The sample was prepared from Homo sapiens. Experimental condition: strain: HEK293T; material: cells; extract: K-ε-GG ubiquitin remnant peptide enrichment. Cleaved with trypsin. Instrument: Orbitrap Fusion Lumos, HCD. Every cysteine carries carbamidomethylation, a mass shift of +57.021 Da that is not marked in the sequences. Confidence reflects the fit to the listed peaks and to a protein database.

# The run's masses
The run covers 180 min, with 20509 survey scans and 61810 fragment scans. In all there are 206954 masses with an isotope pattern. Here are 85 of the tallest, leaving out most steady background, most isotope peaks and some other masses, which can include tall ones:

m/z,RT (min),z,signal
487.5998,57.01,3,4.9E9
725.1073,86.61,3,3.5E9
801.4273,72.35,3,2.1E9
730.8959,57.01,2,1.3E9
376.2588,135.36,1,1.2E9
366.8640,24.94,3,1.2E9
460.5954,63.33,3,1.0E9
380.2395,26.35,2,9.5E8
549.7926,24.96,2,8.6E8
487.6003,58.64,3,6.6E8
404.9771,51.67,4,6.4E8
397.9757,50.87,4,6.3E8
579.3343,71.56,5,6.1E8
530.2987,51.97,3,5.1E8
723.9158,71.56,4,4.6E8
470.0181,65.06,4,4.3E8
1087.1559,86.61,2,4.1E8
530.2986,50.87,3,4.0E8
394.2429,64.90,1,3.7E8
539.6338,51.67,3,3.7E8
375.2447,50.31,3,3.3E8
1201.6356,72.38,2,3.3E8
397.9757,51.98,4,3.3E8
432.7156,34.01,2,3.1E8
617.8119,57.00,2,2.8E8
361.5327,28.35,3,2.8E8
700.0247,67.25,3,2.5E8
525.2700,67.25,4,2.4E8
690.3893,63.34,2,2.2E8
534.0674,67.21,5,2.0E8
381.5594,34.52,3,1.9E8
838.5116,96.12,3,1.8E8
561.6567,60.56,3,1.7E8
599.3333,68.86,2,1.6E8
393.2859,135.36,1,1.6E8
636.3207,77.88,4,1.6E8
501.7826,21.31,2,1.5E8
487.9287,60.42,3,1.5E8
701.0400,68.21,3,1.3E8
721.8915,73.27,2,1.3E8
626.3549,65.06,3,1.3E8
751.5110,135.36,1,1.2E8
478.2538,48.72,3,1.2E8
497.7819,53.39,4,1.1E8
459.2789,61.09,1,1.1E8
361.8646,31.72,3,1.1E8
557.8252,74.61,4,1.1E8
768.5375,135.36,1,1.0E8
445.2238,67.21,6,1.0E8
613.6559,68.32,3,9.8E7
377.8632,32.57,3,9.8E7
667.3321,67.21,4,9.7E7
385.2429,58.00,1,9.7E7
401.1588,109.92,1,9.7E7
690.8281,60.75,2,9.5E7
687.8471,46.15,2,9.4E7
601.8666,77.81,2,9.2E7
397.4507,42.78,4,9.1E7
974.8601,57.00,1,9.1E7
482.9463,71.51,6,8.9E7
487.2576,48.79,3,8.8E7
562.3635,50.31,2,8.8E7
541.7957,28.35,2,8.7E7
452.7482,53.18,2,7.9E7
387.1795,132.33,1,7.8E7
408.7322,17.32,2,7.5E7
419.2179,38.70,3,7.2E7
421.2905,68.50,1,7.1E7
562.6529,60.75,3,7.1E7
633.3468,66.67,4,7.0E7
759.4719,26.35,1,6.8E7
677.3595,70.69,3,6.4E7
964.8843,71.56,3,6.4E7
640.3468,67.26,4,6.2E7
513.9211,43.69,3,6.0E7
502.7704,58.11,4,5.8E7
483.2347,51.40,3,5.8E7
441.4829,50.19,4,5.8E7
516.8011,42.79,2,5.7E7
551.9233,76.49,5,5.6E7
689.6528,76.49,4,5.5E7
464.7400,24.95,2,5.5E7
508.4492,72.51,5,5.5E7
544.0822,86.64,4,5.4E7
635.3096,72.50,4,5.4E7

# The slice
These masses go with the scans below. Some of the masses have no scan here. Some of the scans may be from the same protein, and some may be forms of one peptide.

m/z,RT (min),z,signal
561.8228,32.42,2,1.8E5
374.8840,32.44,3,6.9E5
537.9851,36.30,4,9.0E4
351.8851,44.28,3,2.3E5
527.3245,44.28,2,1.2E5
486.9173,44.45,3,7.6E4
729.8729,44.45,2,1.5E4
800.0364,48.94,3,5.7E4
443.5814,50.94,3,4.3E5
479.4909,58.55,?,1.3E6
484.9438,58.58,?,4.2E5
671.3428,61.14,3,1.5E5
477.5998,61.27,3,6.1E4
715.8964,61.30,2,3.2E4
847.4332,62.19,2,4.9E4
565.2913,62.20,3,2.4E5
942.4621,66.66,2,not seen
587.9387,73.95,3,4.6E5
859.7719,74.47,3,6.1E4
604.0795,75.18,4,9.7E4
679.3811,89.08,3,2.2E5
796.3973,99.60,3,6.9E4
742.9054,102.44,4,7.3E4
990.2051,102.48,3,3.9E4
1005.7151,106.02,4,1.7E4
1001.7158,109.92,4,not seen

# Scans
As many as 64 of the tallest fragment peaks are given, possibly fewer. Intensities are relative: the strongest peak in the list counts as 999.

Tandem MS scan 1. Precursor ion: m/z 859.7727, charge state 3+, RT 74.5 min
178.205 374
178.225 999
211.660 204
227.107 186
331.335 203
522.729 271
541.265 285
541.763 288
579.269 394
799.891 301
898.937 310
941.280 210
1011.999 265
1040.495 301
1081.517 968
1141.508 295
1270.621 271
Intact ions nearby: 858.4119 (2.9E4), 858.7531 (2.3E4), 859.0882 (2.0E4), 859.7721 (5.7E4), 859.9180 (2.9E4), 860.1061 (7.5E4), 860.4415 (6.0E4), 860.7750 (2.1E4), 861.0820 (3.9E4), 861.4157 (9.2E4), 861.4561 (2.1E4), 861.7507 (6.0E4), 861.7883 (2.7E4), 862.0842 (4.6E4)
Annotation:
| m/z | ion |
|---|---|
| 541.265 | y8(2+) |
| 541.763 | y8(2+)+i |
| 579.269 | b10(2+) |
| 1081.517 | y8 |
| 1270.621 | b11 |
Suggested sequence: LPTSHTCFNVLLLPEYSSK[GG]EK [0.35]; else LPTSHTCFNVLLLPEYSSKEK[GG] [0.25]
These differ only in where the modification sits.
From: Ubiquitin-protein ligase E3A (UBE3A, Q05086), if the peptide is right

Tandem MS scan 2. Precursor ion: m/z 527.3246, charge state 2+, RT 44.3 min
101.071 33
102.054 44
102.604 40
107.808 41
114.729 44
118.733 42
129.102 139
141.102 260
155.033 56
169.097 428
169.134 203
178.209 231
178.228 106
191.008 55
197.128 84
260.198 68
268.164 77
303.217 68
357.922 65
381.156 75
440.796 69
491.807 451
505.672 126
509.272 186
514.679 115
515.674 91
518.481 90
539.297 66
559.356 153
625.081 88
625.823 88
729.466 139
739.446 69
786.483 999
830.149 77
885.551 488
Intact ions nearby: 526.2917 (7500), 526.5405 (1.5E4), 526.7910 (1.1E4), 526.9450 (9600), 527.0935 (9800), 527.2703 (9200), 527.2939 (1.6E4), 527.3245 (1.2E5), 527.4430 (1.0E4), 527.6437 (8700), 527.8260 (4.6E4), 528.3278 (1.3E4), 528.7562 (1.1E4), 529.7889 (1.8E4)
Annotation:
| m/z | ion |
|---|---|
| 129.102 | y1-H2O |
| 141.102 | a2 |
| 169.097 | b2 |
| 169.134 | internal-PV-CO |
| 197.128 | internal-PV |
| 260.198 | y2 |
| 268.164 | b3 |
| 491.807 | y9(2+) |
| 559.356 | y4 |
| 729.466 | y6 |
| 786.483 | y7 |
| 885.551 | y8 |
Suggested sequence: APVGGLGK[GG]LK [0.98]
From: Ubiquitin-protein ligase E3A (UBE3A, Q05086)

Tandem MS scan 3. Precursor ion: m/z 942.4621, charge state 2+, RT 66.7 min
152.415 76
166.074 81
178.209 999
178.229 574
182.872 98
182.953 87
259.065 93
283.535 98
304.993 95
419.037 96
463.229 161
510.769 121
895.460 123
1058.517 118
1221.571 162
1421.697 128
Annotation:
| m/z | ion |
|---|---|
| 463.229 | b3 |
| 895.460 | y7 |
| 1058.517 | y8 |
| 1221.571 | y9 |
| 1421.697 | y11 |
Suggested sequence: YGK[GG]SLYYYIQQDTK [0.90]
From: Annexin A2 (ANXA2, P07355) (or a close relative)

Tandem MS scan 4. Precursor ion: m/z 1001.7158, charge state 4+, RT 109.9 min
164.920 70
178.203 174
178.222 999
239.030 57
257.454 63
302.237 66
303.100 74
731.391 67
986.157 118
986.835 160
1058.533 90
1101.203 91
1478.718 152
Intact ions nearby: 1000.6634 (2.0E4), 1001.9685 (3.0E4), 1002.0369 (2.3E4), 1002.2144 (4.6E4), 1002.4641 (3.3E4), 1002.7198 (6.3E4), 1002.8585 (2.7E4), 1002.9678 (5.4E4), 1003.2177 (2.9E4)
Annotation:
| m/z | ion |
|---|---|
| 303.100 | b2 |
| 986.157 | y24(3+) |
| 1058.533 | y18(2+) |
| 1478.718 | y24(2+) |
Suggested sequence: [Acetyl]-MEGMDVDLDPELMQK[GG]FSCLGTTDKDVLISEFQR [0.35]; else [Acetyl]-MEGMDVDLDPELMQKFSCLGTTDK[GG]DVLISEFQR [0.25]
These differ only in where the modification sits.
From: Protein ILRUN (ILRUN, Q9H6K1), if the peptide is right

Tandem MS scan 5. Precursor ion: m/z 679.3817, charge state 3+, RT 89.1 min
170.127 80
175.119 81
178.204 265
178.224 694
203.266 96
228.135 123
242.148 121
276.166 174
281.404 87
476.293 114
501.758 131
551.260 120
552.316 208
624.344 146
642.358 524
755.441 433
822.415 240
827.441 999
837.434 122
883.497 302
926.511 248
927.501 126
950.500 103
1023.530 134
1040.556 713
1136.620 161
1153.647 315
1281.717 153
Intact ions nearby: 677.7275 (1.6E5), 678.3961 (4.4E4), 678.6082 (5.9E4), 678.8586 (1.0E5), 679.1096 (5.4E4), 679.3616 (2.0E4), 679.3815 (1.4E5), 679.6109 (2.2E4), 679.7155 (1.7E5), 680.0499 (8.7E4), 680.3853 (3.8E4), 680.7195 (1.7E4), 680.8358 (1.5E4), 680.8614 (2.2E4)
Annotation:
| m/z | ion |
|---|---|
| 175.119 | y1 |
| 228.135 | internal-LN |
| 242.148 | internal-IQ |
| 276.166 | y2 |
| 552.316 | y4 |
| 624.344 | b6-H2O |
| 642.358 | b6 |
| 755.441 | b7 |
| 827.441 | y6 |
| 883.497 | b8 |
| 926.511 | y7 |
| 1023.530 | y8-NH3 |
| 1040.556 | y8 |
| 1136.620 | y9-NH3 |
| 1153.647 | y9 |
Suggested sequence: K[GG]IGGTAIQLNVFQYLTR [0.99]
From: Nucleoporin NUP188 (NUP188, Q5SRE5)

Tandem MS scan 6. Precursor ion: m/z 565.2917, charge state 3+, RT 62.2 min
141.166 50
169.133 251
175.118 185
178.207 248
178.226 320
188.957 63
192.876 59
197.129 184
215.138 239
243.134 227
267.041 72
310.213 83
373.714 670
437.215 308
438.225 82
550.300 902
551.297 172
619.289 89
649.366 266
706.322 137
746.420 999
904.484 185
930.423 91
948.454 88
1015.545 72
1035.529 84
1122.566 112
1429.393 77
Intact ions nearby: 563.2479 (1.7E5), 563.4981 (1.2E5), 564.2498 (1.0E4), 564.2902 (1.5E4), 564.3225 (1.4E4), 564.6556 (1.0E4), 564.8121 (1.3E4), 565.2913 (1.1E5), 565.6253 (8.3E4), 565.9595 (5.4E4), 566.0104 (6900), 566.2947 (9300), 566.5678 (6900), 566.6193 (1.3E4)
Annotation:
| m/z | ion |
|---|---|
| 169.133 | internal-PV-CO |
| 175.118 | y1 |
| 197.129 | internal-PV |
| 215.138 | a2 |
| 243.134 | b2 |
| 310.213 | internal-PVI |
| 373.714 | y6(2+) |
| 437.215 | y3 |
| 550.300 | y4 |
| 649.366 | y5 |
| 746.420 | y6 |
| 904.484 | y8 |
| 930.423 | b8-H2O |
| 948.454 | b8 |
| 1035.529 | y9 |
| 1122.566 | y10 |
Suggested sequence: IESK[GG]SMSAPVIFDR [0.99]
From: Sorting nexin-2 (SNX2, O60749)

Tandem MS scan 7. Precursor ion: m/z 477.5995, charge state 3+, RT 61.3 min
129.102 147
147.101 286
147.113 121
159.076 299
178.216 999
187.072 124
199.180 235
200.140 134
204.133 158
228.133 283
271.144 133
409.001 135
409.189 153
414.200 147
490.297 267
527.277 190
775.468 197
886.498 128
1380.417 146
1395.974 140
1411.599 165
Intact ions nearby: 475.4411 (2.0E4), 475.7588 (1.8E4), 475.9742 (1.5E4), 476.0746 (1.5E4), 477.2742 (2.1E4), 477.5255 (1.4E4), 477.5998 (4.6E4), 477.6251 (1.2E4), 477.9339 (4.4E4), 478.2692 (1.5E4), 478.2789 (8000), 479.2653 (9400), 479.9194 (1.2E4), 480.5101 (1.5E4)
Annotation:
| m/z | ion |
|---|---|
| 129.102 | y1-H2O |
| 147.113 | y1 |
| 159.076 | a2 |
| 187.072 | b2 |
| 414.200 | b4 |
| 490.297 | y3 |
| 527.277 | b5 |
| 775.468 | y6 |
| 886.498 | y7-H2O |
Suggested sequence: DALNIETAIK[GG]TK [0.99]
From: Annexin A2 (ANXA2, P07355) (or a close relative)

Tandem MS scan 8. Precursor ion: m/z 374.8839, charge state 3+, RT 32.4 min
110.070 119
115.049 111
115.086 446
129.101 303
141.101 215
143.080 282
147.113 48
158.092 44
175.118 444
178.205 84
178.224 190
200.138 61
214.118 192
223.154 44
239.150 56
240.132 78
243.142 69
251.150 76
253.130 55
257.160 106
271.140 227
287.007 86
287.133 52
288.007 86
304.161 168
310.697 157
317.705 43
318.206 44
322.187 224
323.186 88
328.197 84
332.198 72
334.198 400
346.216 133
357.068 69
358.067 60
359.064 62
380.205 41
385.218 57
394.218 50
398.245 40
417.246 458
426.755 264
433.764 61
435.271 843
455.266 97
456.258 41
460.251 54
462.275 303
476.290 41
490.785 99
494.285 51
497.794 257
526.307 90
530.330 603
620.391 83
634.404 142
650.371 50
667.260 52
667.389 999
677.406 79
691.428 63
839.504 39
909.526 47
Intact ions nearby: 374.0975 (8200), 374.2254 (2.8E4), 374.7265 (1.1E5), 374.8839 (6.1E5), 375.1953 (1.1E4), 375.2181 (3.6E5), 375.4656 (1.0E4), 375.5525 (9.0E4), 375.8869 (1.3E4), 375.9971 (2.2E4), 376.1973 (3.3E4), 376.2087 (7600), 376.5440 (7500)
Annotation:
| m/z | ion |
|---|---|
| 110.070 | imm. H |
| 115.086 | a2 |
| 143.080 | b2 |
| 158.092 | y1-NH3 |
| 175.118 | y1 |
| 214.118 | b3 |
| 223.154 | internal-HL-CO |
| 251.150 | internal-HL |
| 287.133 | y2-NH3 |
| 304.161 | y2 |
| 334.198 | y5(2+) |
| 380.205 | internal-K[GG]H |
| 385.218 | internal-AAK[GG] |
| 417.246 | y3 |
| 455.266 | y6(2+) |
| 456.258 | b4 |
| 490.785 | y7(2+) |
| 526.307 | y8(2+) |
| 530.330 | y4 |
| 667.389 | y5 |
| 909.526 | y6 |
Suggested sequence: AAAK[GG]HLIER [0.99]
From: Ubiquitin-protein ligase E3A (UBE3A, Q05086)

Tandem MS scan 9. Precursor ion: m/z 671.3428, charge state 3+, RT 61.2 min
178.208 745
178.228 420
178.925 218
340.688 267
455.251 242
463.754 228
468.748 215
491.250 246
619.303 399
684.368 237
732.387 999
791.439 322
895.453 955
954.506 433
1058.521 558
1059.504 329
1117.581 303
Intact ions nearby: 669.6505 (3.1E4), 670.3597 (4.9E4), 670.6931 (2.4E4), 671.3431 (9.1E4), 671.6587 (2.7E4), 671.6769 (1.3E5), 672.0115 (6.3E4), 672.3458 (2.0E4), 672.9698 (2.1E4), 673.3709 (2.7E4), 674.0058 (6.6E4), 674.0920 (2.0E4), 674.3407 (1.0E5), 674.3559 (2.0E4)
Annotation:
| m/z | ion |
|---|---|
| 468.748 | b7-H2O(2+) |
| 491.250 | y4 |
| 619.303 | y5 |
| 732.387 | y6 |
| 791.439 | b6 |
| 895.453 | y7 |
| 954.506 | b7 |
| 1058.521 | y8 |
| 1117.581 | b8 |
Suggested sequence: KYGK[GG]SLYYYIQQDTK [0.45]; else K[GG]YGKSLYYYIQQDTK [0.45]
These differ only in where the modification sits.
From: Annexin A2 (ANXA2, P07355) (or a close relative)

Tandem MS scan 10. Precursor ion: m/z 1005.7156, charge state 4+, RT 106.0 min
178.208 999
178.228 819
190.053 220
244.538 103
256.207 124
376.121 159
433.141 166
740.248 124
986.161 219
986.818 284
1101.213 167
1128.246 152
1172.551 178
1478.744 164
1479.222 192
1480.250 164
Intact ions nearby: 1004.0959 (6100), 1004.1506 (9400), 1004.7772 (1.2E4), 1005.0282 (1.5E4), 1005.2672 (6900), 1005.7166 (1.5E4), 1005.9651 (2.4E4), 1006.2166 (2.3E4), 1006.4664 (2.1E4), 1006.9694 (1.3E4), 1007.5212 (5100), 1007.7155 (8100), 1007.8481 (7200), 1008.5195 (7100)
Annotation:
| m/z | ion |
|---|---|
| 190.053 | b1 |
| 376.121 | b3 |
| 986.161 | y24(3+) |
| 1478.744 | y24(2+) |
Suggested sequence: [Acetyl]-M[Oxidation]EGMDVDLDPELMQKFSCLGTTDK[GG]DVLISEFQR [0.30]; else [Acetyl]-M[Oxidation]EGMDVDLDPELMQK[GG]FSCLGTTDKDVLISEFQR [0.25]
These differ only in where the modification sits.
From: Protein ILRUN (ILRUN, Q9H6K1), if the peptide is right

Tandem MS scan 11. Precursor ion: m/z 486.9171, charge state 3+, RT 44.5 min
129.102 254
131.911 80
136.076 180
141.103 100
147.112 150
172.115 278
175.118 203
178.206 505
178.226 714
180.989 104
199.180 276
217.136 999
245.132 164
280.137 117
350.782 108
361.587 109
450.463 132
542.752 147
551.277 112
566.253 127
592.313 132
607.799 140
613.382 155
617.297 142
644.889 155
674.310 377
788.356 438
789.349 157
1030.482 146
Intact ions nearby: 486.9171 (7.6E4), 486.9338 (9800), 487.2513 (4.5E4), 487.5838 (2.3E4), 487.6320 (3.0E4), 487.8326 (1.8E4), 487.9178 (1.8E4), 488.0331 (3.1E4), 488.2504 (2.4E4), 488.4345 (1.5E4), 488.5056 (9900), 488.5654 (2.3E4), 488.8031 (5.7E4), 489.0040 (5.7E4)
Annotation:
| m/z | ion |
|---|---|
| 175.118 | y1 |
| 217.136 | a2 |
| 245.132 | b2 |
| 542.752 | y9-NH3(2+) |
| 551.277 | y9(2+) |
| 607.799 | y10(2+) |
| 617.297 | y5 |
| 674.310 | y6 |
| 788.356 | y7 |
| 1030.482 | y8 |
Suggested sequence: MIIAK[GG]NGPDTER [0.99]
From: Ubiquitin-protein ligase E3A (UBE3A, Q05086)

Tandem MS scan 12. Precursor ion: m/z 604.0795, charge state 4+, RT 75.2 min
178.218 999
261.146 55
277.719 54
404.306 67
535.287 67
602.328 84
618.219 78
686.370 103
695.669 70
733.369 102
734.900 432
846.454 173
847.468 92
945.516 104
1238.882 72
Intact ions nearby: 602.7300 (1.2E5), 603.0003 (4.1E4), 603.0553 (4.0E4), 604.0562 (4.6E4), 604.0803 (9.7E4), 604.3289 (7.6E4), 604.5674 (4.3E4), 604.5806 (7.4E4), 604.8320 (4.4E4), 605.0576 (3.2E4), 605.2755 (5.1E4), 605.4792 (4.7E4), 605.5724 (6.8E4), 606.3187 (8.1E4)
Annotation:
| m/z | ion |
|---|---|
| 535.287 | y5 |
| 602.328 | y10(2+) |
| 686.370 | y12(2+) |
| 733.369 | b6 |
| 734.900 | y13(2+) |
| 846.454 | b7 |
| 945.516 | b8 |
Suggested sequence: YLHVGYIVPPAPEK[GG]SIVGMTK [0.85]
From: Sorting nexin-2 (SNX2, O60749)

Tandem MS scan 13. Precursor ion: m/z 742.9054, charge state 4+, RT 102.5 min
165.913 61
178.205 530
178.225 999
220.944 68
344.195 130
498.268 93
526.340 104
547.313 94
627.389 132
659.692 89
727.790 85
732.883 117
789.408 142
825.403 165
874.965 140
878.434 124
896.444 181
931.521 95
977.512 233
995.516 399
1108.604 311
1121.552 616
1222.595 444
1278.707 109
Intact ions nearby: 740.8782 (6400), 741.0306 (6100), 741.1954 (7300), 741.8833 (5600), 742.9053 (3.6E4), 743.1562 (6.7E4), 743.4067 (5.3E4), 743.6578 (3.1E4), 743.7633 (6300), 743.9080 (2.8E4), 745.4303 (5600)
Annotation:
| m/z | ion |
|---|---|
| 344.195 | internal-K[GG]T |
| 498.268 | b10(2+) |
| 526.340 | internal-GLLK[GG] |
| 547.313 | y5 |
| 732.883 | y12(2+) |
| 789.408 | y13(2+) |
| 825.403 | y7 |
| 878.434 | b9-H2O |
| 896.444 | b9 |
| 977.512 | b10-H2O |
| 995.516 | b10 |
| 1108.604 | b11 |
| 1121.552 | y10 |
| 1222.595 | y11 |
| 1278.707 | b13 |
Suggested sequence: SALSGHLETVILGLLK[GG]TPAQYDASELK [0.90]
From: Annexin A2 (ANXA2, P07355) (or a close relative)

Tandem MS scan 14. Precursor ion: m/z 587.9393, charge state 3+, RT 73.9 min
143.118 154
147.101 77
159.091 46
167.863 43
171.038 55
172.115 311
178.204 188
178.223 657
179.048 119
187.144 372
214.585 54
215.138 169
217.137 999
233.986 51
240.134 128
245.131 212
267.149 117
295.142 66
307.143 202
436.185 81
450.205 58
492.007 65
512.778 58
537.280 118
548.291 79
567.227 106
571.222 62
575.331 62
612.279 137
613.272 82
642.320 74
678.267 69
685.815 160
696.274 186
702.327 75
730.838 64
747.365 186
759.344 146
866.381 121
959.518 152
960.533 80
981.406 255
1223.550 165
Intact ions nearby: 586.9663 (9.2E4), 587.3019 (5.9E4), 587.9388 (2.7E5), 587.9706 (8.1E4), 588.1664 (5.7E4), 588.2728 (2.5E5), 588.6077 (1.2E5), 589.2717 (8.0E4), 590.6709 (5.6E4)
Annotation: none made
Suggested sequence: unidentified

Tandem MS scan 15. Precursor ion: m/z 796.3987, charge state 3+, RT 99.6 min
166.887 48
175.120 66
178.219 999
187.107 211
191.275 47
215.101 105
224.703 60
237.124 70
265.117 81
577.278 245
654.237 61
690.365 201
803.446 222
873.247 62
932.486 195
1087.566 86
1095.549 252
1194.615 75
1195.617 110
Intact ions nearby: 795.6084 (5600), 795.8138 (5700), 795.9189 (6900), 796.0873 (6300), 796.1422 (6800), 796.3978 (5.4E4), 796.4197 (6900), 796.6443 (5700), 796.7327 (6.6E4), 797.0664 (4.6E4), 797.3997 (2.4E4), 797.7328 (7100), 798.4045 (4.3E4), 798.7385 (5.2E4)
Annotation:
| m/z | ion |
|---|---|
| 175.120 | y1 |
| 187.107 | a2 |
| 215.101 | b2 |
| 237.124 | internal-TY-CO |
| 265.117 | internal-TY |
| 577.278 | y4 |
| 690.365 | y5 |
| 803.446 | y6 |
| 932.486 | y7 |
| 1095.549 | y8 |
| 1194.615 | y9 |
| 1195.617 | y9+i |
Suggested sequence: DVTYLTEEK[GG]VYEILELCR [0.90]
From: Ubiquitin-protein ligase E3A (UBE3A, Q05086)

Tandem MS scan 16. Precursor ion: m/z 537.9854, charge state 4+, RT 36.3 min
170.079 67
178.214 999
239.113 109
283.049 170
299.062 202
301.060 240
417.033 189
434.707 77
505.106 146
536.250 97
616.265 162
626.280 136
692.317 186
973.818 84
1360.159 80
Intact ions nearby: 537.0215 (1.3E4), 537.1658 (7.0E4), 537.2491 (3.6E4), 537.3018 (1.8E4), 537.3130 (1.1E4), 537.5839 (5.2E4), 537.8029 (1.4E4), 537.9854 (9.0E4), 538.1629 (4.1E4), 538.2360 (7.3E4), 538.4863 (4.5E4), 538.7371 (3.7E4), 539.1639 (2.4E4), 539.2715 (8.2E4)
Annotation:
| m/z | ion |
|---|---|
| 239.113 | b2 |
| 536.250 | b9(2+) |
| 616.265 | b10(2+) |
| 692.317 | y4 |
Suggested sequence: THTGERPYECPECDK[GG]R [0.90]
From: Zinc finger protein 771 (ZNF771, Q7L3S4)

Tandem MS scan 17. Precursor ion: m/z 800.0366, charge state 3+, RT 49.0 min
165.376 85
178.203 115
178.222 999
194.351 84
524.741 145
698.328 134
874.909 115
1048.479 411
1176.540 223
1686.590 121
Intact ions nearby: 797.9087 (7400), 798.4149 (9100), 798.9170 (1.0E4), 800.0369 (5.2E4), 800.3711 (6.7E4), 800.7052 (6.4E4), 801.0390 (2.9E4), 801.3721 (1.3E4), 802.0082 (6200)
Annotation:
| m/z | ion |
|---|---|
| 524.741 | y9(2+) |
| 874.909 | y15(2+) |
| 1048.479 | y9 |
| 1176.540 | y11 |
Suggested sequence: GASSAYLENSK[GG]GAPNNSCSEIK [0.60]
From: Ubiquitin-protein ligase E3A (UBE3A, Q05086), if the peptide is right

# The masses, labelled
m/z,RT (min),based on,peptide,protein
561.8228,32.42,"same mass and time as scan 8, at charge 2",AAAK[GG]HLIER,UBE3A
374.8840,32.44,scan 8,AAAK[GG]HLIER,UBE3A
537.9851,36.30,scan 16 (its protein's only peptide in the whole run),THTGERPYECPECDK[GG]R,ZNF771 (rests on one peptide)
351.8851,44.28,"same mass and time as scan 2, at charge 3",APVGGLGK[GG]LK,UBE3A
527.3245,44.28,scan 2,APVGGLGK[GG]LK,UBE3A
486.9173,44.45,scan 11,MIIAK[GG]NGPDTER,UBE3A
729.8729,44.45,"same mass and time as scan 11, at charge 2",MIIAK[GG]NGPDTER,UBE3A
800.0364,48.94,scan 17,GASSAYLENSK[GG]GAPNNSCSEIK (uncertain),"UBE3A, if the peptide is right"
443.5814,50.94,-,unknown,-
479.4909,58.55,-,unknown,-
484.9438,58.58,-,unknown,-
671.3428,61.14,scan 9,KYGK[GG]SLYYYIQQDTK (site uncertain),ANXA2 (or a close relative)
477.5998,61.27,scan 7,DALNIETAIK[GG]TK,ANXA2 (or a close relative)
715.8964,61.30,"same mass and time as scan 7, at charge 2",DALNIETAIK[GG]TK,ANXA2 (or a close relative)
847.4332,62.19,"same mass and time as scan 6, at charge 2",IESK[GG]SMSAPVIFDR,SNX2
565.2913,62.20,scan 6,IESK[GG]SMSAPVIFDR,SNX2
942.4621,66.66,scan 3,YGK[GG]SLYYYIQQDTK,ANXA2 (or a close relative)
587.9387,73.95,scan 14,unknown,-
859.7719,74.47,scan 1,LPTSHTCFNVLLLPEYSSK[GG]EK (only a guess),"UBE3A, if the peptide is right"
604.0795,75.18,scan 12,YLHVGYIVPPAPEK[GG]SIVGMTK,SNX2
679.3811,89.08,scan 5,K[GG]IGGTAIQLNVFQYLTR,NUP188
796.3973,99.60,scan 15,DVTYLTEEK[GG]VYEILELCR,UBE3A
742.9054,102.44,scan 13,SALSGHLETVILGLLK[GG]TPAQYDASELK,ANXA2 (or a close relative)
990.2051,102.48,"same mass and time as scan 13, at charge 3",SALSGHLETVILGLLK[GG]TPAQYDASELK,ANXA2 (or a close relative)
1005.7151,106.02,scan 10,[Acetyl]-M[Oxidation]EGMDVDLDPELMQKFSCLGTTDK[GG]DVLISEFQR (only a guess),"ILRUN, if the peptide is right"
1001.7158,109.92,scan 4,[Acetyl]-MEGMDVDLDPELMQK[GG]FSCLGTTDKDVLISEFQR (only a guess),"ILRUN, if the peptide is right"

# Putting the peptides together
- Scans 2, 8, 11 and 15: 4 peptides of Ubiquitin-protein ligase E3A (UBE3A, Q05086). These scans cover residues 27-35, 124-141 and 815-836 of its 875 residues. Scans 1 and 17 may belong here too.
- Scans 3, 7, 9 and 13: 4 peptides of Annexin A2 (ANXA2, P07355). These scans cover residues 38-49, 89-115 and 310-324 of its 339 residues. Each could also come from a close relative.
- Scans 6 and 12: 2 peptides of Sorting nexin-2 (SNX2, O60749). These scans cover residues 113-126 and 198-218 of its 519 residues.